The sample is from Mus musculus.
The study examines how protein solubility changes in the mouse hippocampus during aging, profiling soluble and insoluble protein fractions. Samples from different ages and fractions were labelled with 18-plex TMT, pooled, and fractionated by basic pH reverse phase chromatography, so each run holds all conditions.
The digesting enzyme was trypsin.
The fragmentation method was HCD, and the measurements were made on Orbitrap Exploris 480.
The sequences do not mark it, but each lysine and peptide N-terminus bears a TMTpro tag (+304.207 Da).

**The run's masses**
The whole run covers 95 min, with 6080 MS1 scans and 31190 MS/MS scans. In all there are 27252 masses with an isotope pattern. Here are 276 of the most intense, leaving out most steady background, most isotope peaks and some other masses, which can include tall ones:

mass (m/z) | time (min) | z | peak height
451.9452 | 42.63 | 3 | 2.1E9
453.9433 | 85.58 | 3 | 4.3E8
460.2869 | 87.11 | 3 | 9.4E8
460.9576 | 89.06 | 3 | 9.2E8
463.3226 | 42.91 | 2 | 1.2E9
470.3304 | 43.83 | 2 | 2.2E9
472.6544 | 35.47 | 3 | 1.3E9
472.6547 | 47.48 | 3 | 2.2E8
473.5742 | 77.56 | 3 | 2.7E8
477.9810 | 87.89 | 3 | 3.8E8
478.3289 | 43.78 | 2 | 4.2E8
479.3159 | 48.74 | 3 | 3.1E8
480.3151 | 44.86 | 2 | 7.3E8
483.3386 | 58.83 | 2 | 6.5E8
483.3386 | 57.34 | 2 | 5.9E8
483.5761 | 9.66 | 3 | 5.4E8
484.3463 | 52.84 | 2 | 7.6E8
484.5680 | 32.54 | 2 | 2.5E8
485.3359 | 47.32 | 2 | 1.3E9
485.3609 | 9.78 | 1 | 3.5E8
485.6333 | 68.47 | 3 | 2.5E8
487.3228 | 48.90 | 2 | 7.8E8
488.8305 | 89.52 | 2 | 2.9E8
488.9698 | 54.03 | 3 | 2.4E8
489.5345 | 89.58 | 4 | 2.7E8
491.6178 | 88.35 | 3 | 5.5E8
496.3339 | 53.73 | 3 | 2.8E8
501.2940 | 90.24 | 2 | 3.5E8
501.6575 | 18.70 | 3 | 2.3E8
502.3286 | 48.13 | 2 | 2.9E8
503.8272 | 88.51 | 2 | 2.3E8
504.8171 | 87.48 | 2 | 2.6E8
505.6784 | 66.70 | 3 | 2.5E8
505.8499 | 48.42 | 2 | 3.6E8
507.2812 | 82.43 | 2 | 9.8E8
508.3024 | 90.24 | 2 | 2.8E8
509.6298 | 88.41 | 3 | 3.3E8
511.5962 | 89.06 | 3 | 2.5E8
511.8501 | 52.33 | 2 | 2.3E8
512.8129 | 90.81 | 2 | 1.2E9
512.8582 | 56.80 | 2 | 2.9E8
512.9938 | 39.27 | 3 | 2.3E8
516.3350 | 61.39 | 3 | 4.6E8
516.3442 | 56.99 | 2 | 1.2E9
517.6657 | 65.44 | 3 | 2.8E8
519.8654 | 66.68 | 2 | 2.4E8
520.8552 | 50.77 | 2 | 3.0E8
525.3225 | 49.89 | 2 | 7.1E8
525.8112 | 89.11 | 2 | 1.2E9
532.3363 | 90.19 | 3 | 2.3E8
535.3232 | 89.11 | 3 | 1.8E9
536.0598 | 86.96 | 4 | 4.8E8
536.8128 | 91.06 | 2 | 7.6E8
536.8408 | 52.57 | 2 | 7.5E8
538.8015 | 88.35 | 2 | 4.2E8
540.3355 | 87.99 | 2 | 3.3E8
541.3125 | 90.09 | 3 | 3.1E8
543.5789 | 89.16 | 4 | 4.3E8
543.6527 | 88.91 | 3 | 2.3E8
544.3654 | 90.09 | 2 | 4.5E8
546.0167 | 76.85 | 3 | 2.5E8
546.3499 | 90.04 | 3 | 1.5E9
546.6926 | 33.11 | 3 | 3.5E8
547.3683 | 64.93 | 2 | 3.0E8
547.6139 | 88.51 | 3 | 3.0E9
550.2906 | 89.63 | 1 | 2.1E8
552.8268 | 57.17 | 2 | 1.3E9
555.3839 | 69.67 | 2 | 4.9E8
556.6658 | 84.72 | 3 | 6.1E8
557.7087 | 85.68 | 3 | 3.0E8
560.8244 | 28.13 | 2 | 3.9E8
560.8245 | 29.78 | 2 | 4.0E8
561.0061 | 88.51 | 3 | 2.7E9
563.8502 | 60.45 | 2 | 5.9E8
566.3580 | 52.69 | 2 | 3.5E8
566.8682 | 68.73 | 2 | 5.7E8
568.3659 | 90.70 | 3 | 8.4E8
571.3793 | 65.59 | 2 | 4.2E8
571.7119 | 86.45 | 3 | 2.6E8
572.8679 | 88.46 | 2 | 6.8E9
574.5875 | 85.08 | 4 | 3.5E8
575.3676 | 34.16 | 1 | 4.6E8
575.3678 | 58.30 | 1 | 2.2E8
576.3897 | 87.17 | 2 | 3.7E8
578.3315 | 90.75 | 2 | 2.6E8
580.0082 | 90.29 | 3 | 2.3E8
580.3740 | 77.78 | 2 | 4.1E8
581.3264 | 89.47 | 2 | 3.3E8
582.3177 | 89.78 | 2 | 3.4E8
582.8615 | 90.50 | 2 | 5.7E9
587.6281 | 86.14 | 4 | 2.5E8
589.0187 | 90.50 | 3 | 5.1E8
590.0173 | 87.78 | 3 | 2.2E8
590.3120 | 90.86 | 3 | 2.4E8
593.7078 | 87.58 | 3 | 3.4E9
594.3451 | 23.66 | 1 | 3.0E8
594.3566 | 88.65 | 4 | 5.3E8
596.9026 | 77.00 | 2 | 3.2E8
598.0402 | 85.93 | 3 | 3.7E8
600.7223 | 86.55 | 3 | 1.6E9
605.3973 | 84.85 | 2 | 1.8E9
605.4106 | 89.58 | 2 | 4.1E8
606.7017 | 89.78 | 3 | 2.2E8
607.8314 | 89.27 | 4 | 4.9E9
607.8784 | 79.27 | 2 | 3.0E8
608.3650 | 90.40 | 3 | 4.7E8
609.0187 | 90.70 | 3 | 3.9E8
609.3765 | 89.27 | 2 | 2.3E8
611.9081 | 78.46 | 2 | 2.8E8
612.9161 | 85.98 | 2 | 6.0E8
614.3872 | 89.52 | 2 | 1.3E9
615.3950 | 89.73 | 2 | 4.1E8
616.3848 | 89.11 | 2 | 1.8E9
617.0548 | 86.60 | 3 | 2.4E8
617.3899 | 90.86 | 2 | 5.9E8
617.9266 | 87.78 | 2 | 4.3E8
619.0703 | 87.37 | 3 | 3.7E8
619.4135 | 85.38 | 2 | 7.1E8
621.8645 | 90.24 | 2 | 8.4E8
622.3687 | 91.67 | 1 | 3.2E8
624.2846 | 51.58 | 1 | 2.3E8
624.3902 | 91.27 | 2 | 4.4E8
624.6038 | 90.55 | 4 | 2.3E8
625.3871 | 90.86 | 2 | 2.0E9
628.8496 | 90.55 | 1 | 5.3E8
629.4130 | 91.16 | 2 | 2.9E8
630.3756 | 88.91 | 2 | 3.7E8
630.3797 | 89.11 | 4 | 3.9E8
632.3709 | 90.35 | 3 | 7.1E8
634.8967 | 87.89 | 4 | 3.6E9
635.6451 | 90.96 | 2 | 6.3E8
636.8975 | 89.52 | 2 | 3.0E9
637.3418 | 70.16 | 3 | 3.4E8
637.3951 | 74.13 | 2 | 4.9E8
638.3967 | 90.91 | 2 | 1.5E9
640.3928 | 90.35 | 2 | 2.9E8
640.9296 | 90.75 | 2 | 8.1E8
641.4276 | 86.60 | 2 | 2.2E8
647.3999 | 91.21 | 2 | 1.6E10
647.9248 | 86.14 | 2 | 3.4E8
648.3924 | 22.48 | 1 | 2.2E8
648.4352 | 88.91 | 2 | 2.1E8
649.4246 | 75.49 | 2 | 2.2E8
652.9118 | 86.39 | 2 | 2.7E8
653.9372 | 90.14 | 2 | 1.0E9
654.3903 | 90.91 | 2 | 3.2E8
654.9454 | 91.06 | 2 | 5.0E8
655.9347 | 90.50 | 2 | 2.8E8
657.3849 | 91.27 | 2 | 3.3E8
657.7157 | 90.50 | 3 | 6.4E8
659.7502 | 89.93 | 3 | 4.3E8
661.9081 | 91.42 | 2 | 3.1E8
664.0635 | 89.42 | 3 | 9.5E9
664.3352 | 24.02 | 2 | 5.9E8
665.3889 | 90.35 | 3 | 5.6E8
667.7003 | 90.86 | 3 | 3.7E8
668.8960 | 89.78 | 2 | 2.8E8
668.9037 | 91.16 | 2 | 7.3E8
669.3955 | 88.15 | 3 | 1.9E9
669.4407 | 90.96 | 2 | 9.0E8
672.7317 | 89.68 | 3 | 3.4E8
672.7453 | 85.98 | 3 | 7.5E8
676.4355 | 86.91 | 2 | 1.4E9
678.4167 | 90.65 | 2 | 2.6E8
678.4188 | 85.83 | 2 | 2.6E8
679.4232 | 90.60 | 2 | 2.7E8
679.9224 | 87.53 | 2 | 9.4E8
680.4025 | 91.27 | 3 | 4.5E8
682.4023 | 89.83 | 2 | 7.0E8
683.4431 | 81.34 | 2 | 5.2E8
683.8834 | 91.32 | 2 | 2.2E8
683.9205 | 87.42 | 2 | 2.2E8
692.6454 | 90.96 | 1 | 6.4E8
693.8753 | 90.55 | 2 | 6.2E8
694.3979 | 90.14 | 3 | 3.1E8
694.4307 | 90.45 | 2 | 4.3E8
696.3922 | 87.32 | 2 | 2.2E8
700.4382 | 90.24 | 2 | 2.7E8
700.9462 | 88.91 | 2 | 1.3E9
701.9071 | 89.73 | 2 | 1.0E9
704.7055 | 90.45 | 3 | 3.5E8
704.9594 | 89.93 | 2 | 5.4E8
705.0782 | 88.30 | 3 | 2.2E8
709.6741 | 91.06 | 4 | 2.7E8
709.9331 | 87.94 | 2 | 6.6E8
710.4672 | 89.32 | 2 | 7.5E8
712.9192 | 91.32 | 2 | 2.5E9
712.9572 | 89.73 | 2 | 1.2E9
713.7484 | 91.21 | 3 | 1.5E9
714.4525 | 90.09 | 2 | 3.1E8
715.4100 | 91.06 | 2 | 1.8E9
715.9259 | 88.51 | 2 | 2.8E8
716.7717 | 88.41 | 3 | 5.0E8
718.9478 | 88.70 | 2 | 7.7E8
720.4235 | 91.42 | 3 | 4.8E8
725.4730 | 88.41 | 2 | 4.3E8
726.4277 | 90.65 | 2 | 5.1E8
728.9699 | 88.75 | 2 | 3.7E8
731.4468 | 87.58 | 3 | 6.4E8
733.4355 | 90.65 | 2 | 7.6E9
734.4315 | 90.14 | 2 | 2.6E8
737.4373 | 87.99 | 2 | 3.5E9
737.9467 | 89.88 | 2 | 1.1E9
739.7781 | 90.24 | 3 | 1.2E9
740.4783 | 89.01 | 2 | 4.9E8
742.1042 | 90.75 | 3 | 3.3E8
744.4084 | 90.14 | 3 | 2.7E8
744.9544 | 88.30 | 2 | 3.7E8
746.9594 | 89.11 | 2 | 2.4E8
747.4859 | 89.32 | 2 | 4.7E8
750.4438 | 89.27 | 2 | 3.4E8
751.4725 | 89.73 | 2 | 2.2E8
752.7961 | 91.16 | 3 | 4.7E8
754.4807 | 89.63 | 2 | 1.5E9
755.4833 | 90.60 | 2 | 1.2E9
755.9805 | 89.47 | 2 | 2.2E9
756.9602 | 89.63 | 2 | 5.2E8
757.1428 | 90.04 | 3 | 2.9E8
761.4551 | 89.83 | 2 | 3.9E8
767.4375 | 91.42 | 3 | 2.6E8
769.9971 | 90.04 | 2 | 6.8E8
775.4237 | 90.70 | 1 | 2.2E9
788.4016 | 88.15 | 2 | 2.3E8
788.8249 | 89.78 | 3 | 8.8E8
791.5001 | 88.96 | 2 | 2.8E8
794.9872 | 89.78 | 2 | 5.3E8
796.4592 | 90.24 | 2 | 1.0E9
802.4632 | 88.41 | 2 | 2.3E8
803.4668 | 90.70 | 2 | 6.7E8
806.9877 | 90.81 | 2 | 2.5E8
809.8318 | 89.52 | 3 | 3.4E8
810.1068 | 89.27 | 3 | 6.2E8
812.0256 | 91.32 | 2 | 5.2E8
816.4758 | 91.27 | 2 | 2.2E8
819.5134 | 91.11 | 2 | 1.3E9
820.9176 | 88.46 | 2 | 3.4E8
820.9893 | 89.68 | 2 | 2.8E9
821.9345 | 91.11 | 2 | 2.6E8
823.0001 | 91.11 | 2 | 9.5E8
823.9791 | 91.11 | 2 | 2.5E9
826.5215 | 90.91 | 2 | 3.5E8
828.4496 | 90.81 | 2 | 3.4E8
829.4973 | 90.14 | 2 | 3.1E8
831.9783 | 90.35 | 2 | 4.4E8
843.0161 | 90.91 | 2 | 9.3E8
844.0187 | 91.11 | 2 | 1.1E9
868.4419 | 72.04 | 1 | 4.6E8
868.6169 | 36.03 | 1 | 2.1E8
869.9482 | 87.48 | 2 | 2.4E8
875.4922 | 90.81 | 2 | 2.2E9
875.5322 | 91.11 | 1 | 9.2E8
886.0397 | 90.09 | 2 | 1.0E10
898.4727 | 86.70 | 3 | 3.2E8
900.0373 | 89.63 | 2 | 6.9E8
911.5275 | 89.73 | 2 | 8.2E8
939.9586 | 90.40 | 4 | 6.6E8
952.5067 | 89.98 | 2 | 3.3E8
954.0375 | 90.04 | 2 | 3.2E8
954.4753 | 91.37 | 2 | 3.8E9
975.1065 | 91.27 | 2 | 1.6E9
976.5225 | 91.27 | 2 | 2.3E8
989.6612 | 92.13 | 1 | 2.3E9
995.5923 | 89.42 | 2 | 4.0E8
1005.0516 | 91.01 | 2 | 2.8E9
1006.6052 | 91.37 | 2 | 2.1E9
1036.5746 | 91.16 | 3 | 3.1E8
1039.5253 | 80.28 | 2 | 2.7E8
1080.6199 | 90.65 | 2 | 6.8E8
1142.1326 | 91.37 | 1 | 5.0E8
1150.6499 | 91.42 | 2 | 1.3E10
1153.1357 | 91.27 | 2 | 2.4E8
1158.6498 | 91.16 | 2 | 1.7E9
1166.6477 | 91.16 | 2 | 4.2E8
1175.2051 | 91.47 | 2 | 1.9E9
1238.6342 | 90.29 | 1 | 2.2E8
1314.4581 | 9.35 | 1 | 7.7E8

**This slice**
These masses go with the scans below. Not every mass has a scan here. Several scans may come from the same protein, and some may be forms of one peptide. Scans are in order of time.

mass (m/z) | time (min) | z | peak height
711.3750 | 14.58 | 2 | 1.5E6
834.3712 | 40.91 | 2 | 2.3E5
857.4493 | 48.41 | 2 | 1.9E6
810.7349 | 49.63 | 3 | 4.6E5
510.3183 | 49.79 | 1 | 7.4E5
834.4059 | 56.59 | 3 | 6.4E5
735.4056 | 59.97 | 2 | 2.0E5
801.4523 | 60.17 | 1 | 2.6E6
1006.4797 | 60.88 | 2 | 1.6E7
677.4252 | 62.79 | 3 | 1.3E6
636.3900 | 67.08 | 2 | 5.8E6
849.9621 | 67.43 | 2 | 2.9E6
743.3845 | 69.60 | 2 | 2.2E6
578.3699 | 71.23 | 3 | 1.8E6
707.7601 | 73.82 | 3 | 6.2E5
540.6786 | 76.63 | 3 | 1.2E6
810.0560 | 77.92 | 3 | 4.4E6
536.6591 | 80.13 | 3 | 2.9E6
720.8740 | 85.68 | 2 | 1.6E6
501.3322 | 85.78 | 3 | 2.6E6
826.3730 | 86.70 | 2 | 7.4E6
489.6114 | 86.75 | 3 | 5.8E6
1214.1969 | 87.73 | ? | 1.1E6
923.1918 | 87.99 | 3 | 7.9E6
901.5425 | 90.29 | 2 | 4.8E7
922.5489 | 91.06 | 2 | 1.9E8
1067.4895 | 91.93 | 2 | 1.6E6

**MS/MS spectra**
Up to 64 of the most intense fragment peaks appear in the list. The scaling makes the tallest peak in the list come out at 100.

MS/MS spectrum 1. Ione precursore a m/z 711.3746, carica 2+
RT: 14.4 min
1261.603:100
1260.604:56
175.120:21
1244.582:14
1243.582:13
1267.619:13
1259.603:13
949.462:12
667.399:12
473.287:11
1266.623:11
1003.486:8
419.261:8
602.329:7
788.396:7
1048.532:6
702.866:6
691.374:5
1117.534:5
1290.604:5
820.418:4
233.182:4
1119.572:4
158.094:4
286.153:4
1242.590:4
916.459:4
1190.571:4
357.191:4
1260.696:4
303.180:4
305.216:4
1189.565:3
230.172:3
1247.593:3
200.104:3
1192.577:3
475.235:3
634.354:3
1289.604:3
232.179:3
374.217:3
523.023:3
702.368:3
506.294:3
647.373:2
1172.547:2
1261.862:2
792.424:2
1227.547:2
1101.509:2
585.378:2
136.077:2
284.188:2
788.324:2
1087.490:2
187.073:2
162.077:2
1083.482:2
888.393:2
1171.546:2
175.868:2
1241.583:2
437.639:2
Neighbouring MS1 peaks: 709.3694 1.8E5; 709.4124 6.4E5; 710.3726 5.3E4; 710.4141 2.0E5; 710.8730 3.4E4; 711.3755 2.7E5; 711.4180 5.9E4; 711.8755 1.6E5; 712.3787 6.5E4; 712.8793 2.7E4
Assignments:
mz,ion
175.12,y1
303.18,y2
374.22,y3
473.29,y4
602.33,y5
788.40,y7
916.46,y8
1003.49,y9
419.26,b1
506.29,b2
634.35,b3
691.37,b4
820.42,b5
949.46,b6
1048.53,b7
1119.57,b8
158.09,y1-NH3
286.15,y2-NH3
357.19,y3-NH3
792.42,a5
702.37,precursor-H2O(2+)
702.87,precursor-NH3(2+)
305.22,intact tag
First choice: NSQGEEVAQR (prob. 0.99)
Protein: Lamin-B1 (Lmnb1, P14733)

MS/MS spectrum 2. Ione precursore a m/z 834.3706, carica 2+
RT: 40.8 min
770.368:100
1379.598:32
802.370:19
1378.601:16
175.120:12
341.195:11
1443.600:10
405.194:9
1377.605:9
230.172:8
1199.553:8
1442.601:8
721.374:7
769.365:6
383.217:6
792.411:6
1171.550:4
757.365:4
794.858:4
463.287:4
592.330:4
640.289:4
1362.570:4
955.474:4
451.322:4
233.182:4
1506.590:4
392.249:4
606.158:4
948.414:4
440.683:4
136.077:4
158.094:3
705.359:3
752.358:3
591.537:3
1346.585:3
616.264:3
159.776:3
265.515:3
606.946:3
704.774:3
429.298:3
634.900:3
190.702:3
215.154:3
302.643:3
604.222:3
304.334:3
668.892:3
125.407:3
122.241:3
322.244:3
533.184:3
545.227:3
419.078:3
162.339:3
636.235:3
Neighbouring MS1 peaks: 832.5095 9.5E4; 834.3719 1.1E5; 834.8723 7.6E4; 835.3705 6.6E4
Assignments:
mz,ion
175.12,y1
392.25,b1
463.29,b2
592.33,b3
721.37,b4
792.41,b5
955.47,b6
1199.55,b8
1346.59,b9
158.09,y1-NH3
405.19,y3-CH4SO
1171.55,a8
802.37,precursor-CH4SO(2+)
136.08,immonium Y
First choice: SAEEAYEDM(ox)M(ox)R (prob. 0.90)
Protein: Protein bassoon (Bsn, O88737)

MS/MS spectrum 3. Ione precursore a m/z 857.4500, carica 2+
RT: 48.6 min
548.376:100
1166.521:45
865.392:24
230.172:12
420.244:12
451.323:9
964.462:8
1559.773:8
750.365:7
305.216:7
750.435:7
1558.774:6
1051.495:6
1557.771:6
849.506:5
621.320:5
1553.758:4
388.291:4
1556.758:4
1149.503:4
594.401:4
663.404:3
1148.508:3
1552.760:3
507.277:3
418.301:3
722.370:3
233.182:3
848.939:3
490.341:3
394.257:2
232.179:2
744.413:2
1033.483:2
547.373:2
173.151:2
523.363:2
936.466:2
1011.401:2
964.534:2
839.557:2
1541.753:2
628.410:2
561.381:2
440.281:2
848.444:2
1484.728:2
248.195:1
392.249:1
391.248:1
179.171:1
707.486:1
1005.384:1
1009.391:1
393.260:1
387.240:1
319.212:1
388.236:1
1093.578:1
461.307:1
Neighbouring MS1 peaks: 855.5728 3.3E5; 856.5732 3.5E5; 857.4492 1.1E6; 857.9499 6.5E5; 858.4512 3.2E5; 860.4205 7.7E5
Assignments:
mz,ion
451.32,y1
548.38,y2
663.40,y3
750.44,y4
849.51,y5
964.53,y6
1093.58,y7
420.24,b1
507.28,b2
621.32,b3
750.37,b4
865.39,b5
964.46,b6
1051.50,b7
1166.52,b8
1033.48,b7-H2O
1148.51,b8-H2O
1149.50,b8-NH3
392.25,a1
722.37,a4
936.47,a6
848.44,precursor-H2O(2+)
848.94,precursor-NH3(2+)
305.22,intact tag
First choice: DSNEDVSDPK (prob. 0.99)
Protein: von Willebrand factor A domain-containing protein 8 (Vwa8, Q8CC88)

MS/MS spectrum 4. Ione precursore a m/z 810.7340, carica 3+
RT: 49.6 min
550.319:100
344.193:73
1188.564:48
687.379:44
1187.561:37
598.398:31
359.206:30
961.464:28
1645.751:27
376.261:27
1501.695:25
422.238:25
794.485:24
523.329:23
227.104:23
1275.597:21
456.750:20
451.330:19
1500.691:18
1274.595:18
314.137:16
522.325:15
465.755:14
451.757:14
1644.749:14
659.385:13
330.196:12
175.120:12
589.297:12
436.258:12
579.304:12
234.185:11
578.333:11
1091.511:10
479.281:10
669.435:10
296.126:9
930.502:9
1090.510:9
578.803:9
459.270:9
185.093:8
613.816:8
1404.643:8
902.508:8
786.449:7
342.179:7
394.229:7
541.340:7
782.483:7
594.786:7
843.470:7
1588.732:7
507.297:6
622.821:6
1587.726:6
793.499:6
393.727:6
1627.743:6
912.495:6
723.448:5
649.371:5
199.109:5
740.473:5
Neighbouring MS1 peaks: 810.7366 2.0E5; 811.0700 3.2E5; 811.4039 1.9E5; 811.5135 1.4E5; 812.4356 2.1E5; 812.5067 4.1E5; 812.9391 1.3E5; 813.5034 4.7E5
Assignments:
mz,ion
175.12,y1
359.21,y3
589.30,y5
961.46,y9
1090.51,y10
1187.56,y11
1274.60,y12
1500.69,y14
1587.73,y15
1644.75,y16
479.28,b2
550.32,b3
687.38,b4
344.19,b4(2+)
786.45,b5
393.73,b5(2+)
843.47,b6
422.24,b6(2+)
930.50,b7
465.76,b7(2+)
578.80,b9(2+)
342.18,y3-NH3
912.50,b7-H2O
456.75,b7-H2O(2+)
522.33,a3
659.39,a4
902.51,a7
185.09,int. SP
199.11,int. PE-CO
227.10,int. PE
296.13,int. SPE-H2O
314.14,int. SPE
579.30,b9(2+) 13C
1091.51,y10 13C
1188.56,y11 13C
1275.60,y12 13C
1501.70,y14 13C
1588.73,y15 13C
First choice: SSAHVGSPESPEGSEVTEPSR (prob. 0.99)
Protein: Disintegrin and metalloproteinase domain-containing protein 11 (Adam11, Q9R1V4)

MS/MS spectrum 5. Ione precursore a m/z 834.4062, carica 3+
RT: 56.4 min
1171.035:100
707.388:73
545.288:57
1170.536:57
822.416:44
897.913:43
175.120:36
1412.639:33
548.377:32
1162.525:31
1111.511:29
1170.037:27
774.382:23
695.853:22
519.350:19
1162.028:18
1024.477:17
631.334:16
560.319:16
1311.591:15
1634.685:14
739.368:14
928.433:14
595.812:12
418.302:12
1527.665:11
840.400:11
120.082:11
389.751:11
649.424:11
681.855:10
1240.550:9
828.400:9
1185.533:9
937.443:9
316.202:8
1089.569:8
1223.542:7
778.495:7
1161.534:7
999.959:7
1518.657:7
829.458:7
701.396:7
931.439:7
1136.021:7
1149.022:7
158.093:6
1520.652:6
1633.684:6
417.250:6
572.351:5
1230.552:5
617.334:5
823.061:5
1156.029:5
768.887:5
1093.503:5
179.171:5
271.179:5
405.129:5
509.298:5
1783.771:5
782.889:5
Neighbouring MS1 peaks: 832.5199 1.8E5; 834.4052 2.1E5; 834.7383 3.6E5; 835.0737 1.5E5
Assignments:
mz,ion
175.12,y1
560.32,y5
707.39,y6
822.42,y7
937.44,y8
1024.48,y9
1111.51,y10
1240.55,y11
1311.59,y12
1412.64,y13
1527.67,y14
1783.77,y16
1089.57,b6
545.29,b6(2+)
595.81,b7(2+)
631.33,b8(2+)
695.85,b9(2+)
739.37,b10(2+)
782.89,b11(2+)
840.40,b12(2+)
897.91,b13(2+)
999.96,b15(2+)
158.09,y1-NH3
271.18,y2-NH3
1093.50,y10-H2O
572.35,b2-NH3
701.40,b3-NH3
829.46,b4-NH3
828.40,precursor-H2O(3+)
405.13,int. SSDD
120.08,immonium F
First choice: QREQQDTAESSDDFGSQLR (prob. 0.98)
Protein: Protein bassoon (Bsn, O88737)

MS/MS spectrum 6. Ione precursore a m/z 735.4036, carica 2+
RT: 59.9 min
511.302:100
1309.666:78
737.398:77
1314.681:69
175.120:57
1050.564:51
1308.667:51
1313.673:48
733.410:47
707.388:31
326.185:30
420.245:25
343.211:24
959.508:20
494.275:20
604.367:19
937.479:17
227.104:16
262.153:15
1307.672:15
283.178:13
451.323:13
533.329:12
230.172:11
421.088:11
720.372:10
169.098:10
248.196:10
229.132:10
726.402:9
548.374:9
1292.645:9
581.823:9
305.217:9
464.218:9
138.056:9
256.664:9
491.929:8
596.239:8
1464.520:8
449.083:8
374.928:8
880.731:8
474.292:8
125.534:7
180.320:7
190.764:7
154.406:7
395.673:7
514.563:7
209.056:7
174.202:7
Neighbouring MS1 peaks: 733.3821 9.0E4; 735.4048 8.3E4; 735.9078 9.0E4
Assignments:
mz,ion
175.12,y1
343.21,y3
511.30,y5
737.40,y7
937.48,y9
1050.56,y10
420.25,b1
533.33,b2
604.37,b3
733.41,b4
959.51,b6
229.13,y2-NH3
326.19,y3-NH3
494.28,y5-NH3
720.37,y7-NH3
726.40,precursor-H2O(2+)
169.10,int. PA
227.10,int. EP
305.22,intact tag
First choice: DLAEPEPAPAR (prob. 0.99)
Protein: Zinc finger HIT domain-containing protein 2 (Znhit2, Q9QY66)

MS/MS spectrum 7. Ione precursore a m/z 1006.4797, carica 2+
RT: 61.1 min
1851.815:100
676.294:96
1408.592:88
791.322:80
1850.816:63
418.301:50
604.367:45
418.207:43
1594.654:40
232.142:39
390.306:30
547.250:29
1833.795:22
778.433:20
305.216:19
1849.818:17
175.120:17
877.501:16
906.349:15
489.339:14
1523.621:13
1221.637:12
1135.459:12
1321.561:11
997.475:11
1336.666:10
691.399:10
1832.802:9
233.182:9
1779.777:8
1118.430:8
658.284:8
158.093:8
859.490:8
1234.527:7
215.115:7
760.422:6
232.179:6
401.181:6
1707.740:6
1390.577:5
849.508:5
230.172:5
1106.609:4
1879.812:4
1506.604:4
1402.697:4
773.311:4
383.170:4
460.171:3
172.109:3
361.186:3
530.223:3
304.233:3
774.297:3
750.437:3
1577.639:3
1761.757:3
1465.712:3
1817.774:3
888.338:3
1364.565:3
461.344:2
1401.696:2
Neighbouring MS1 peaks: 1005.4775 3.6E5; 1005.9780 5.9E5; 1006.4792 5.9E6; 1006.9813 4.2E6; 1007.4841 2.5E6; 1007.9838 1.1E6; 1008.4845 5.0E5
Assignments:
mz,ion
175.12,y1
232.14,y2
361.19,y3
418.21,y4
547.25,y5
676.29,y6
791.32,y7
906.35,y8
1135.46,y10
1234.53,y11
1321.56,y12
1408.59,y13
1523.62,y14
1594.65,y15
418.30,b1
489.34,b2
604.37,b3
691.40,b4
778.43,b5
877.50,b6
1106.61,b8
1221.64,b9
1336.67,b10
1465.71,b11
158.09,y1-NH3
215.12,y2-NH3
401.18,y4-NH3
530.22,y5-NH3
658.28,y6-H2O
773.31,y7-H2O
774.30,y7-NH3
888.34,y8-H2O
1118.43,y10-NH3
1390.58,y13-H2O
1506.60,y14-NH3
1577.64,y15-NH3
760.42,b5-H2O
859.49,b6-H2O
390.31,a1
461.34,a2
750.44,a5
849.51,a6
997.48,precursor-H2O(2+)
460.17,int. QTDD
305.22,intact tag
First choice: IADSSVQTDDEEGEGR (prob. 0.99)
Protein: Protein bassoon (Bsn, O88737)

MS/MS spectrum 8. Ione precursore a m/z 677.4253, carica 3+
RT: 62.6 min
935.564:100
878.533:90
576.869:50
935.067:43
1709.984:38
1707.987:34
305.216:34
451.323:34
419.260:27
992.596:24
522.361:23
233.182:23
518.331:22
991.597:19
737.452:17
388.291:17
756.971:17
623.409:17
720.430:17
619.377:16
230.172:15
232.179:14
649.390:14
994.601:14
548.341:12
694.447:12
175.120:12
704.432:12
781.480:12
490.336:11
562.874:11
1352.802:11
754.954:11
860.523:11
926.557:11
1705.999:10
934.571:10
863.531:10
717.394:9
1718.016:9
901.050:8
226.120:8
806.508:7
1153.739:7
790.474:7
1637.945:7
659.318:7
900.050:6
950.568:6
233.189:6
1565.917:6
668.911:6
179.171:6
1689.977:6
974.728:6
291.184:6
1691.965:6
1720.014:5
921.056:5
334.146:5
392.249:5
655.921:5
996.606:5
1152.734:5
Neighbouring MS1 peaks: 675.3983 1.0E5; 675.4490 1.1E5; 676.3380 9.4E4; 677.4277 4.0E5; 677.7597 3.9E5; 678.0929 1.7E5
Assignments:
mz,ion
451.32,y1
522.36,y2
623.41,y3
694.45,y4
781.48,y5
878.53,y6
655.92,y7(2+)
756.97,y9(2+)
806.51,y10(2+)
419.26,b1
518.33,b2
619.38,b3
720.43,b4
1152.73,b5
576.87,b5(2+)
668.91,b7(2+)
704.43,b8(2+)
754.95,b9(2+)
790.47,b10(2+)
860.52,y6-H2O
490.34,a2
305.22,intact tag
1153.74,b5 13C
First choice: NVTTKPSATAK (prob. 0.99)
Protein: E3 ubiquitin-protein ligase RBBP6 (Rbbp6, P97868)

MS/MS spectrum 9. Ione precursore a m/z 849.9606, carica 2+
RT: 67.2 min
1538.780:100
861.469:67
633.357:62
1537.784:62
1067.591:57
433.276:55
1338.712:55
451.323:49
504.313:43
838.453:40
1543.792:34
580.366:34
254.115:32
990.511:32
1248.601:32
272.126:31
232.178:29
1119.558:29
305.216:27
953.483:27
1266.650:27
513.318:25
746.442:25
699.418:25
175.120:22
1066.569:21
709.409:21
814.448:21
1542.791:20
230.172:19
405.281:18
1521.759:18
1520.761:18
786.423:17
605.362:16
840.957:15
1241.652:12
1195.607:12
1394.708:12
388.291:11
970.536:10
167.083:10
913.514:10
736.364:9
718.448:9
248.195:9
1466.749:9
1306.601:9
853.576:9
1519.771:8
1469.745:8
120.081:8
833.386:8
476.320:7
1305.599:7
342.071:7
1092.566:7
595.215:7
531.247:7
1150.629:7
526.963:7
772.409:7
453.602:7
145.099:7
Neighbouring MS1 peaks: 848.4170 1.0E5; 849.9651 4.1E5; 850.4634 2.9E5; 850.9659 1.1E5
Assignments:
mz,ion
451.32,y1
580.37,y2
709.41,y3
838.45,y4
953.48,y5
1066.57,y6
1195.61,y7
1266.65,y8
433.28,b1
504.31,b2
633.36,b3
746.44,b4
861.47,b5
990.51,b6
1119.56,b7
1248.60,b8
405.28,a1
476.32,a2
605.36,a3
718.45,a4
840.96,precursor-H2O(2+)
305.22,intact tag
First choice: QAELDEEEK (prob. 0.99)
Protein: Protein bassoon (Bsn, O88737) (or a close relative)

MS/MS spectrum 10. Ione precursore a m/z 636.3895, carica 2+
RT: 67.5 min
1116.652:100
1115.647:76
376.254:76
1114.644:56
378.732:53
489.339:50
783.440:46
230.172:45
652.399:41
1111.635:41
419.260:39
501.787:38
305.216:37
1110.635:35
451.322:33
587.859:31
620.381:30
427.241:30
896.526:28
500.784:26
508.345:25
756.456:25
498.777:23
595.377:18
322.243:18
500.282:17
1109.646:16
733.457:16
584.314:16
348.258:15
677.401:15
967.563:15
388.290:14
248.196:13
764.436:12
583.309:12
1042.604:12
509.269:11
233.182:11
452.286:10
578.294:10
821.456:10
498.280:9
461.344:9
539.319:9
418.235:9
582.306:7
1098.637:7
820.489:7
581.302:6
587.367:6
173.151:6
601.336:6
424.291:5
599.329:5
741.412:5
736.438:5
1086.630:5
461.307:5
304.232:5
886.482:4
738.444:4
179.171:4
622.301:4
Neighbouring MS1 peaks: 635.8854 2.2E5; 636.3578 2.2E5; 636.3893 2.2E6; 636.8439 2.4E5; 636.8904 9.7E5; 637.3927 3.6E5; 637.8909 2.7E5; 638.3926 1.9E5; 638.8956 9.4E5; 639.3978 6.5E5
Assignments:
mz,ion
451.32,y1
508.35,y2
595.38,y3
652.40,y4
783.44,y5
896.53,y6
376.25,b1
489.34,b2
620.38,b3
677.40,b4
764.44,b5
821.46,b6
348.26,a1
461.34,a2
736.44,a5
305.22,intact tag
First choice: ALMGSGK (prob. 0.90); alternatively AIMGSGK (prob. 0.10)
Mass alone cannot separate the I and L versions.
Protein: Rap1 GTPase-GDP dissociation stimulator 1 (Q8BKH0)

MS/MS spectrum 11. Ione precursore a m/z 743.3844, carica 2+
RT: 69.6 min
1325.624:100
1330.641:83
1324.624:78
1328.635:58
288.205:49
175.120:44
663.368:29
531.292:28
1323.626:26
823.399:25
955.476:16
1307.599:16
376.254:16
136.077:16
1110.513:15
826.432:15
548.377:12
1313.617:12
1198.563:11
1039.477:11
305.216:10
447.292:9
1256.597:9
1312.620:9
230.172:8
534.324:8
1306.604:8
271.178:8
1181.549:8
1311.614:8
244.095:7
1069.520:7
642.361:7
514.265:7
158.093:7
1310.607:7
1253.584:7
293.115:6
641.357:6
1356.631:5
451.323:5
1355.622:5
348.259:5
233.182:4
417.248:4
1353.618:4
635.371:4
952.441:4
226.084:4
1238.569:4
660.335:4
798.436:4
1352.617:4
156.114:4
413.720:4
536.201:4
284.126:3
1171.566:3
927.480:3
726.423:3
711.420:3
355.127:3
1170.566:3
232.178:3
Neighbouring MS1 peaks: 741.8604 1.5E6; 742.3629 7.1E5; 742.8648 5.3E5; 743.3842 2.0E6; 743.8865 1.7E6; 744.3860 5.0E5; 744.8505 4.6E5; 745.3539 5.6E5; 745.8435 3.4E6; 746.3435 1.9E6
Assignments:
mz,ion
175.12,y1
288.21,y2
417.25,y3
531.29,y4
660.34,y5
823.40,y6
952.44,y7
1039.48,y8
1110.51,y9
376.25,b1
447.29,b2
534.32,b3
663.37,b4
826.43,b5
955.48,b6
1069.52,b7
1198.56,b8
158.09,y1-NH3
271.18,y2-NH3
514.27,y4-NH3
348.26,a1
635.37,a4
798.44,a5
927.48,a6
1170.57,a8
536.20,int. EYEN
136.08,immonium Y
305.22,intact tag
1171.57,a8 13C
First choice: AASEYENEIR (prob. 0.99)
Protein: Sarcolemmal membrane-associated protein (Slmap, Q3URD3)

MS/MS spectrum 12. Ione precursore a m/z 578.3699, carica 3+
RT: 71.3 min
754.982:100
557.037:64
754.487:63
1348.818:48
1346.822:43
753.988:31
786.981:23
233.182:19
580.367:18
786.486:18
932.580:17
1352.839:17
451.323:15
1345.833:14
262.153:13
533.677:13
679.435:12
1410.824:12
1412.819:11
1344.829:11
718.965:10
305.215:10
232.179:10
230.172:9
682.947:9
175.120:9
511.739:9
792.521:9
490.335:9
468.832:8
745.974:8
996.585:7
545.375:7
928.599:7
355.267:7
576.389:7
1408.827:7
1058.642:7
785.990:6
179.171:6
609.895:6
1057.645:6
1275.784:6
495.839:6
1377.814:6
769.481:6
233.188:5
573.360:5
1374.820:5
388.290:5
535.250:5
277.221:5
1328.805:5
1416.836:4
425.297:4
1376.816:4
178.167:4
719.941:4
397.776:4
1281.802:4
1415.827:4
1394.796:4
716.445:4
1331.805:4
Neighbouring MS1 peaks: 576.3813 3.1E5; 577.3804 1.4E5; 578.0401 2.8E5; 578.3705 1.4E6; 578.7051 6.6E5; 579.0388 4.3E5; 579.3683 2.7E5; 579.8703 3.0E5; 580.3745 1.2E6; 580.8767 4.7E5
Assignments:
mz,ion
451.32,y1
580.37,y2
679.44,y3
792.52,y4
996.59,y6
397.78,b2(2+)
932.58,y6-CH4SO
557.04,precursor-CH4SO(3+)
305.22,intact tag
First choice: KGM(ox)LVEK (prob. 0.90)
Protein: Laminin subunit alpha-4 (Lama4, P97927)

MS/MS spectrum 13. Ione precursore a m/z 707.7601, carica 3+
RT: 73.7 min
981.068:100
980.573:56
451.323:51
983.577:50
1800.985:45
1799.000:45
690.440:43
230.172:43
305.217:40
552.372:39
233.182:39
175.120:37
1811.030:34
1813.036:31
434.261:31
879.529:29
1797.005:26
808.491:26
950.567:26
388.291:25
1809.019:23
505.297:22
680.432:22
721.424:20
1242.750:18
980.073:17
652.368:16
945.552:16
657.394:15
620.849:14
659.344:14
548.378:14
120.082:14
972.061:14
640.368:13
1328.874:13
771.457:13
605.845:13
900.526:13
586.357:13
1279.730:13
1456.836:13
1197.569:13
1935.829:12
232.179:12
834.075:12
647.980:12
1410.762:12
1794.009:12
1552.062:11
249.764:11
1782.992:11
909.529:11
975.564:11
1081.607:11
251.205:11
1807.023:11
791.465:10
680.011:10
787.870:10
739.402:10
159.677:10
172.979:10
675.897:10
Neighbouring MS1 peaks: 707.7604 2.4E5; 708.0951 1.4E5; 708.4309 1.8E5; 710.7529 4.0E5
Assignments:
mz,ion
451.32,y1
552.37,y2
680.43,y3
808.49,y4
879.53,y5
950.57,y6
434.26,b1
505.30,b2
652.37,b3
739.40,b4
586.36,b5(2+)
1242.75,b6
657.39,b7(2+)
721.42,b8(2+)
791.47,y4-NH3
120.08,immonium F
305.22,intact tag
First choice: EAFSKAAQQTK (prob. 0.99)
Protein: Aquaporin-4 (Aqp4, P55088)

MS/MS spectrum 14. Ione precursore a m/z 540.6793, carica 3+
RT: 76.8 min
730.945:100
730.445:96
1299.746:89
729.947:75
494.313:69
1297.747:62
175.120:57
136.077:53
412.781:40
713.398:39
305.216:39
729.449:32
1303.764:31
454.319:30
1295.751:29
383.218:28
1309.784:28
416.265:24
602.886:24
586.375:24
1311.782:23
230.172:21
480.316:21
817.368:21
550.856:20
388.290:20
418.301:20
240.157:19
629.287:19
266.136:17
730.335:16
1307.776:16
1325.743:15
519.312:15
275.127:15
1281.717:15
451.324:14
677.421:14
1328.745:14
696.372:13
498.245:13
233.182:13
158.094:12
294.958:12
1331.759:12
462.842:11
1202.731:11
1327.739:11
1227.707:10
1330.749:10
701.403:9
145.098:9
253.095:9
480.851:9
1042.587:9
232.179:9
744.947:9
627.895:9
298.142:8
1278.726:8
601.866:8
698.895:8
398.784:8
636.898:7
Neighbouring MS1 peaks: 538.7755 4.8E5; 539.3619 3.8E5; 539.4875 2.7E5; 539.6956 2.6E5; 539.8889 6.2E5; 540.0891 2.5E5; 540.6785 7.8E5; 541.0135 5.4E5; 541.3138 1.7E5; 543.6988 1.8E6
Assignments:
mz,ion
175.12,y1
416.27,y3
713.40,y6
1202.73,y8
601.87,y8(2+)
418.30,b1
454.32,b3(2+)
602.89,b6(2+)
158.09,y1-NH3
696.37,y6-NH3
305.22,intact tag
First choice: LGKPAELQR (prob. 0.90)
Protein: E3 ubiquitin-protein ligase MIB2 (Mib2, Q8R516)

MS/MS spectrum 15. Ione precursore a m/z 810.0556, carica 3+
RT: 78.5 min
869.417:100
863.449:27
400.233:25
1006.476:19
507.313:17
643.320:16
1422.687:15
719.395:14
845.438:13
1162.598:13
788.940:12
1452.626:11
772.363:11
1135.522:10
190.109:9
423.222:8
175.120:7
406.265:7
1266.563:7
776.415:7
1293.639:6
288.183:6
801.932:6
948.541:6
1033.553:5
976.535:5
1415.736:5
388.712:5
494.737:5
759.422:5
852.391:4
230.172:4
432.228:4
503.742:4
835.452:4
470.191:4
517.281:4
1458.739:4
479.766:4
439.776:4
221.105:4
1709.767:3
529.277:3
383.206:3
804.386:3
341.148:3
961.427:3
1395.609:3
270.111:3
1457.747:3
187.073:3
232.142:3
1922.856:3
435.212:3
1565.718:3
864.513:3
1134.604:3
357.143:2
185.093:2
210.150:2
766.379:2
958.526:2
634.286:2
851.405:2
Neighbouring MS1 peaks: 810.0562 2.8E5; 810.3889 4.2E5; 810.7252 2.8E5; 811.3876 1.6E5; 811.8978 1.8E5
Assignments:
mz,ion
175.12,y1
232.14,y2
400.23,y4
529.28,y5
643.32,y6
772.36,y7
869.42,y8
435.21,y8(2+)
1006.48,y9
503.74,y9(2+)
1135.52,y10
1266.56,y11
1395.61,y12
1452.63,y13
1565.72,y14
1709.77,y16
961.43,y18(2+)
406.27,b1
507.31,b2
719.40,b4
776.42,b5
863.45,b6
976.54,b7
1033.55,b8
1162.60,b9
1293.64,b10
1422.69,b11
383.21,y4-NH3
851.41,y8-H2O
852.39,y8-NH3
494.74,y9-H2O(2+)
845.44,b6-H2O
958.53,b7-H2O
835.45,a6
948.54,a7
1134.60,a9
804.39,precursor-NH3(3+)
187.07,int. GE
270.11,int. PDG
341.15,int. PEN
357.14,int. PDGS
470.19,int. PENE
First choice: TTPDGSIGEMEHPENEPAGR (prob. 0.99)
Protein: Protocadherin 1 (Pcdh1, E0CXD4)

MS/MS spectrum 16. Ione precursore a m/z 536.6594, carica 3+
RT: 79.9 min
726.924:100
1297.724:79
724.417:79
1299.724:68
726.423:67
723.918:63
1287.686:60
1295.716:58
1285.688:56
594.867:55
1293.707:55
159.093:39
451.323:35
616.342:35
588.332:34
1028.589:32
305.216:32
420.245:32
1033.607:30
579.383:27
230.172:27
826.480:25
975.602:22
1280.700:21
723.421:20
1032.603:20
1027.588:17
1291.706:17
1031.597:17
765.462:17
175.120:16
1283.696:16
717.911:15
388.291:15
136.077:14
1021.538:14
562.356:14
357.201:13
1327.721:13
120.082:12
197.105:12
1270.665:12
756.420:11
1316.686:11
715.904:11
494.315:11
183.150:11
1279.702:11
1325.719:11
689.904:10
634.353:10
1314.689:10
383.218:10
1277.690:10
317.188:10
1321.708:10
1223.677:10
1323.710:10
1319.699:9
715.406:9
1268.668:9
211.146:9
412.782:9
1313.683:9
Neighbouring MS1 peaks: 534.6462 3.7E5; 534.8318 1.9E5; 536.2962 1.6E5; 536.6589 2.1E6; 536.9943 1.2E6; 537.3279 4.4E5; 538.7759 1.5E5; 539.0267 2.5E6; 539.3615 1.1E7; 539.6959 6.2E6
Assignments:
mz,ion
451.32,y1
579.38,y2
765.46,y3
975.60,y5
594.87,y7(2+)
420.25,b1
317.19,b3(2+)
562.36,y2-NH3
616.34,b3-NH3
357.20,b4-NH3(2+)
826.48,b5-NH3
159.09,immonium W
305.22,intact tag
First choice: DGRPLWQK (prob. 0.95)
Protein: Phosphatidylinositide phosphatase SAC2 (Inpp5f, Q8CDA1)

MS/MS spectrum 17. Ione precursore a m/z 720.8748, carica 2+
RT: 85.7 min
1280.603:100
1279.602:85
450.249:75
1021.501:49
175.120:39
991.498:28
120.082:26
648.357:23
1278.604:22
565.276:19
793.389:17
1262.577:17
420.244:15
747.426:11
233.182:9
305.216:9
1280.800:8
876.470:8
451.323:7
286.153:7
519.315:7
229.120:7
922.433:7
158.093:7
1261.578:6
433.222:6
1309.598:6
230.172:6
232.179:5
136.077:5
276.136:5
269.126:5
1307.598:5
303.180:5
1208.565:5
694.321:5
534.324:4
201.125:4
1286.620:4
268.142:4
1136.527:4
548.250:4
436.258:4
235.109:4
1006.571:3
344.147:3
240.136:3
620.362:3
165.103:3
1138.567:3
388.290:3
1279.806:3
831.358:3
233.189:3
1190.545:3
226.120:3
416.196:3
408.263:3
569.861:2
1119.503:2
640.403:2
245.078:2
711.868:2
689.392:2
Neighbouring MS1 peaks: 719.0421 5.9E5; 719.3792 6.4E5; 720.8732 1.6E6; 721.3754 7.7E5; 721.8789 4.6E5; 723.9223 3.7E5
Assignments:
mz,ion
175.12,y1
303.18,y2
450.25,y3
565.28,y4
694.32,y5
793.39,y6
922.43,y7
1021.50,y8
420.24,b1
519.32,b2
648.36,b3
747.43,b4
876.47,b5
991.50,b6
1138.57,b7
158.09,y1-NH3
286.15,y2-NH3
433.22,y3-NH3
548.25,y4-NH3
620.36,a3
711.87,precursor-H2O(2+)
201.13,int. VE-CO
229.12,int. VE
245.08,int. ED
276.14,int. FQ
344.15,int. VED
120.08,immonium F
305.22,intact tag
First choice: DVEVEDFQR (prob. 0.99)
Protein: Laminin subunit alpha-4 (Lama4, P97927)

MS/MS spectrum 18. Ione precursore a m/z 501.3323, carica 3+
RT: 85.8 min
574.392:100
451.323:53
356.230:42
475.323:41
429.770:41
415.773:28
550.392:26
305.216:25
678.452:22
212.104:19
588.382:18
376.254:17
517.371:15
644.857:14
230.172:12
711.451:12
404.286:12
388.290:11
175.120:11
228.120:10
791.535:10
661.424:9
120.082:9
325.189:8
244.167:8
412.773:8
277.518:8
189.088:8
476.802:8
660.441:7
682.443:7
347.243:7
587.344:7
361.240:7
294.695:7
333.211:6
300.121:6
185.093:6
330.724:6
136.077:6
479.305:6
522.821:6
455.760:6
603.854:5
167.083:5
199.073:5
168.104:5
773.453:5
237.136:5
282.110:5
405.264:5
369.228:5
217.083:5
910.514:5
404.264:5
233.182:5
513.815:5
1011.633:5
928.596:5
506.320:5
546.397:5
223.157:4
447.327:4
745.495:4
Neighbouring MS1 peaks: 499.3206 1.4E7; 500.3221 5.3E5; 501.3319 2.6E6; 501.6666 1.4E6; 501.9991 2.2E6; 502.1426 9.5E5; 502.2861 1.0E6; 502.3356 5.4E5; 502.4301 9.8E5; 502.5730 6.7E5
Assignments:
mz,ion
451.32,y1
550.39,y2
678.45,y3
791.54,y4
928.60,y5
376.25,b1
475.32,b2
574.39,b3
711.45,b4
356.23,b4(2+)
412.77,b5(2+)
476.80,b6(2+)
660.44,y3-H2O
661.42,y3-NH3
447.33,a2
546.40,a3
237.14,int. VH
305.22,intact tag
First choice: AVVHIQVK (prob. 0.99)
Protein: Calsyntenin-2 (Clstn2, Q9ER65)

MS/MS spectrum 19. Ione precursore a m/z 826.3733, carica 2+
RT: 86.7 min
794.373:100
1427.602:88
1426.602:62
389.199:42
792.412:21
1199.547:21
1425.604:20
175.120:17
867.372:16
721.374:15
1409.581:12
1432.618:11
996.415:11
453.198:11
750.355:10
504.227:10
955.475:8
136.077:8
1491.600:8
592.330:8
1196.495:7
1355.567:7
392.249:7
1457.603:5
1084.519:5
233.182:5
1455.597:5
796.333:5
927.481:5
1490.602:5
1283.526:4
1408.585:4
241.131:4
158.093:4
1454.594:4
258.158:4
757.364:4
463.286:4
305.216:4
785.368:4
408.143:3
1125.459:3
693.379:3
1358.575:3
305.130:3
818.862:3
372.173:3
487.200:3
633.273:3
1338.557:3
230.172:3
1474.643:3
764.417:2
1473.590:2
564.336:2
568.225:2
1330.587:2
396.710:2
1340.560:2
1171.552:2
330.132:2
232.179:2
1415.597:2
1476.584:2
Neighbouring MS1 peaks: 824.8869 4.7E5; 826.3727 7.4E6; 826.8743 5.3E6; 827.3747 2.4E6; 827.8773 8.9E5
Relative to scan 2, the neutral mass is about 15.99 Da lighter. Shared peaks include scan 2's b1, b2, b3, b4, b5, b6, b8 and y1. Shifted by that mass: scan 2's b9 to 1330.59.
Assignments:
mz,ion
175.12,y1
453.20,y3
568.23,y4
392.25,b1
463.29,b2
592.33,b3
721.37,b4
792.41,b5
955.48,b6
1084.52,b7
1199.55,b8
1330.59,b9
158.09,y1-NH3
258.16,y2-CH4SO
305.13,y2-NH3
389.20,y3-CH4SO
504.23,y4-CH4SO
633.27,y5-CH4SO
796.33,y6-CH4SO
867.37,y7-CH4SO
996.42,y8-CH4SO
1125.46,y9-CH4SO
1196.50,y10-CH4SO
564.34,a3
693.38,a4
764.42,a5
927.48,a6
1171.55,a8
794.37,precursor-CH4SO(2+)
330.13,int. AEE
408.14,int. YED
136.08,immonium Y
305.22,intact tag
First choice: SAEEAYEDMM(ox)R (prob. 0.98)
Protein: Protein bassoon (Bsn, O88737)

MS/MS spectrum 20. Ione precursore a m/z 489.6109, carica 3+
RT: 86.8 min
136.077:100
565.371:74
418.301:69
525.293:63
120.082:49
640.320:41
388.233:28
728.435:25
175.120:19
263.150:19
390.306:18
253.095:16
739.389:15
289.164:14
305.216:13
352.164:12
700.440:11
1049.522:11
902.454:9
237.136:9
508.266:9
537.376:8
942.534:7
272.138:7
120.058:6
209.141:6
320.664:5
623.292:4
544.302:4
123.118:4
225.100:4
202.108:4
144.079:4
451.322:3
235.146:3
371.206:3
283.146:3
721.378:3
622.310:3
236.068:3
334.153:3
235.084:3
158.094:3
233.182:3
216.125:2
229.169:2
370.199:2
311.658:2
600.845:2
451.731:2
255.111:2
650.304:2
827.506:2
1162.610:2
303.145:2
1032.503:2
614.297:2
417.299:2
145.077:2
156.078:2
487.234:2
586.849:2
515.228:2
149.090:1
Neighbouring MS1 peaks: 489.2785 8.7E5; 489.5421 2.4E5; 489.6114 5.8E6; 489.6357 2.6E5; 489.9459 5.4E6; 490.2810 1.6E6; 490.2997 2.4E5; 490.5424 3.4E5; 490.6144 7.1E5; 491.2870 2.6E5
Assignments:
mz,ion
175.12,y1
289.16,y2
388.23,y3
525.29,y4
263.15,y4(2+)
640.32,y5
320.66,y5(2+)
739.39,y6
370.20,y6(2+)
902.45,y7
451.73,y7(2+)
1049.52,y8
418.30,b1
565.37,b2
728.44,b3
827.51,b4
942.53,b5
158.09,y1-NH3
272.14,y2-NH3
371.21,y3-NH3
508.27,y4-NH3
622.31,y5-H2O
623.29,y5-NH3
311.66,y5-H2O(2+)
721.38,y6-H2O
1032.50,y8-NH3
390.31,a1
537.38,a2
700.44,a3
209.14,int. HV-CO
225.10,int. DH-CO
237.14,int. HV
253.10,int. DH
352.16,int. VDH
515.23,int. YVDH
120.08,immonium F
136.08,immonium Y
305.22,intact tag
First choice: IFYVDHVNR (prob. 0.99)
Protein: E3 ubiquitin-protein ligase HECW2 (Hecw2, Q6I6G8)

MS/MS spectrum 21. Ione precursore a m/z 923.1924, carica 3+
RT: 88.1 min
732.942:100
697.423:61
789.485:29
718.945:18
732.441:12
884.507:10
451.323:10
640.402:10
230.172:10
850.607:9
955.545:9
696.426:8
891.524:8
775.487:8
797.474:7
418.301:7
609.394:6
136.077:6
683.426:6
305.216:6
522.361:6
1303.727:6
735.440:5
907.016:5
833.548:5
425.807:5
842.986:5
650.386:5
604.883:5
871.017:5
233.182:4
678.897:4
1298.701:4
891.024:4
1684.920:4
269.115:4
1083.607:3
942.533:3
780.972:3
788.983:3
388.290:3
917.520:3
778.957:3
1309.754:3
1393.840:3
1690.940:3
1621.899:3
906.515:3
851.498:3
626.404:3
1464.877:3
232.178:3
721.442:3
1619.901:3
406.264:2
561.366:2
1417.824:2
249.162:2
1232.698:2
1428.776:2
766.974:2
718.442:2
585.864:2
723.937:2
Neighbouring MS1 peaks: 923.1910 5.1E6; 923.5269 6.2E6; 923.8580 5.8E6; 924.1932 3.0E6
Assignments:
mz,ion
451.32,y1
522.36,y2
609.39,y3
696.43,y4
797.47,y5
884.51,y6
955.55,y7
1083.61,y8
1298.70,y10
406.26,b1
585.86,b5(2+)
650.39,b6(2+)
678.90,b7(2+)
735.44,b8(2+)
778.96,b9(2+)
842.99,b10(2+)
907.02,b11(2+)
942.53,b12(2+)
917.52,precursor-NH3(3+)
305.22,intact tag
First choice: TANKFEGLSQQASTSSAK (prob. 0.99)
Protein: Arf-GAP with SH3 domain, ANK repeat and PH domain-containing protein 1 (Asap1, Q9QWY8)

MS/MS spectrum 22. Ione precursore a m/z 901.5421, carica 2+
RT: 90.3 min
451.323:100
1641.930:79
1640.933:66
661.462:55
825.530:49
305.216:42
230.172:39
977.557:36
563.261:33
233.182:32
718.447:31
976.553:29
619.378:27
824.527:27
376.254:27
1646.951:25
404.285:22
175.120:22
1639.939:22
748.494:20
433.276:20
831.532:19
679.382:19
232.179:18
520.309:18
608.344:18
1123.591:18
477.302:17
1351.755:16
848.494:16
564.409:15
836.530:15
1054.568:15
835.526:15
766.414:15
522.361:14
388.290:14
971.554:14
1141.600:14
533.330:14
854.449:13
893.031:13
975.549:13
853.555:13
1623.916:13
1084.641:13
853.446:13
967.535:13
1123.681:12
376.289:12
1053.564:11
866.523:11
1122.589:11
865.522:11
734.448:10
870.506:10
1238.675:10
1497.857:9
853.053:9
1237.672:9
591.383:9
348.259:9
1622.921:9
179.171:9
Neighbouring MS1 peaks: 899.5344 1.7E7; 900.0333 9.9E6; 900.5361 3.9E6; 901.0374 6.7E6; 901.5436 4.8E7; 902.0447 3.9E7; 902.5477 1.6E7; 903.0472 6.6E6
Assignments:
mz,ion
451.32,y1
522.36,y2
870.51,y5
971.55,y6
1084.64,y7
433.28,b1
520.31,b2
619.38,b3
718.45,b4
831.53,b5
1351.76,b10
591.38,a3
893.03,precursor-NH3(2+)
305.22,intact tag
First choice: QSVVLTSNFAK (prob. 0.99)
Protein: Disintegrin and metalloproteinase domain-containing protein 11 (Adam11, Q9R1V4)

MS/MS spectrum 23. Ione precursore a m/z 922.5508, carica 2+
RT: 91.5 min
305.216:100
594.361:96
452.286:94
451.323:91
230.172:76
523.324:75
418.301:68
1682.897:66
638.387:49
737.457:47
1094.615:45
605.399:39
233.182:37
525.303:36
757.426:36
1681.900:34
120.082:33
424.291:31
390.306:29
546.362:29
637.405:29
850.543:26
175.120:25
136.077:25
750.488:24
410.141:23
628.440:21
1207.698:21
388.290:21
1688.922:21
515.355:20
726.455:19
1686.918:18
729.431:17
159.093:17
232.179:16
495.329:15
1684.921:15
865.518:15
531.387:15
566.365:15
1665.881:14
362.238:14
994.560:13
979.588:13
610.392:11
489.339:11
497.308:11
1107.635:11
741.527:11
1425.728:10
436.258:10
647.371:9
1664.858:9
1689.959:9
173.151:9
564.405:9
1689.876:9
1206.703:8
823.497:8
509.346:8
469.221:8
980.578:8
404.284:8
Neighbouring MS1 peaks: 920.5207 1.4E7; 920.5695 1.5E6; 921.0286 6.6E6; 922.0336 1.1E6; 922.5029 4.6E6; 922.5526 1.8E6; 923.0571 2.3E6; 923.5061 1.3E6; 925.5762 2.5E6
Assignments:
mz,ion
451.32,y1
637.41,y2
750.49,y3
865.52,y4
994.56,y5
1206.70,y7
362.24,b1
525.30,b2
638.39,b3
737.46,b4
850.54,b5
979.59,b6
1094.62,b7
1207.70,b8
497.31,a2
610.39,a3
136.08,immonium Y
159.09,immonium W
305.22,intact tag
First choice: GYIVIEDLWK (prob. 0.99)
Protein: MICOS complex subunit Mic26 (Apoo, Q9DCZ4)

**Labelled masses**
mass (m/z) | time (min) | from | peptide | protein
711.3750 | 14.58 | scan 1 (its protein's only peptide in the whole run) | NSQGEEVAQR | Lmnb1 (rests on one peptide)
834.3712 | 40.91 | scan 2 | SAEEAYEDM(ox)M(ox)R | Bsn
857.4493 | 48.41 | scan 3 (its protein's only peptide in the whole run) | DSNEDVSDPK | Vwa8 (rests on one peptide)
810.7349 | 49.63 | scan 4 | SSAHVGSPESPEGSEVTEPSR | Adam11
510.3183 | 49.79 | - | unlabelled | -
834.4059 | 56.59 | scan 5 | QREQQDTAESSDDFGSQLR | Bsn
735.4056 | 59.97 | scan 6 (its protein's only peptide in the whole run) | DLAEPEPAPAR | Znhit2 (rests on one peptide)
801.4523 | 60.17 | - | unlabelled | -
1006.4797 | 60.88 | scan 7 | IADSSVQTDDEEGEGR | Bsn
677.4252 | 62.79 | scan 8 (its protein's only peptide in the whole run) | NVTTKPSATAK | Rbbp6 (rests on one peptide)
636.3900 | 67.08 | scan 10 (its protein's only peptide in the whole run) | ALMGSGK | Rap1 GTPase-GDP dissociation stimulator 1 (Q8BKH0) (rests on one peptide)
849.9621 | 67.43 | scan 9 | QAELDEEEK | Bsn (or a close relative)
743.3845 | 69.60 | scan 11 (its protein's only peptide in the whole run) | AASEYENEIR | Slmap (rests on one peptide)
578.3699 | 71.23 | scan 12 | KGM(ox)LVEK | Lama4
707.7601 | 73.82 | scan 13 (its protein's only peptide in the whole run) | EAFSKAAQQTK | Aqp4 (rests on one peptide)
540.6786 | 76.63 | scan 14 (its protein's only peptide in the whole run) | LGKPAELQR | Mib2 (rests on one peptide)
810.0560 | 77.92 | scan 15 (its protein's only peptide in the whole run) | TTPDGSIGEMEHPENEPAGR | Pcdh1 (rests on one peptide)
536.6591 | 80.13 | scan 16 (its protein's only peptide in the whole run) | DGRPLWQK | Inpp5f (rests on one peptide)
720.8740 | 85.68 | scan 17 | DVEVEDFQR | Lama4
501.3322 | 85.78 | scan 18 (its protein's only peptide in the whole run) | AVVHIQVK | Clstn2 (rests on one peptide)
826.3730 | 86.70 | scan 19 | SAEEAYEDMM(ox)R | Bsn
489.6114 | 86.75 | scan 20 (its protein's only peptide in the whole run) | IFYVDHVNR | Hecw2 (rests on one peptide)
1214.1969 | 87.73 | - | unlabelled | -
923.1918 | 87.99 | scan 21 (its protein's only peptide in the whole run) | TANKFEGLSQQASTSSAK | Asap1 (rests on one peptide)
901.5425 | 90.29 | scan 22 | QSVVLTSNFAK | Adam11
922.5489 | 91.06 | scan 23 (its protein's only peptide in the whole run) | GYIVIEDLWK | Apoo (rests on one peptide)
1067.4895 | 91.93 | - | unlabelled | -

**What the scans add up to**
- Scans 2, 5, 7, 9 and 19: 4 peptides of Protein bassoon (Bsn, O88737). These scans cover residues 808-826, 1193-1203, 2588-2603 and 2971-2979 of its 3942 residues. 1 of the peptides could also come from a close relative.
- Scans 4 and 22: 2 peptides of Disintegrin and metalloproteinase domain-containing protein 11 (Adam11, Q9R1V4). These scans cover residues 36-56 and 261-271 of its 773 residues.
- Scans 12 and 17: 2 peptides of Laminin subunit alpha-4 (Lama4, P97927). These scans cover residues 359-365 and 1377-1385 of its 1816 residues.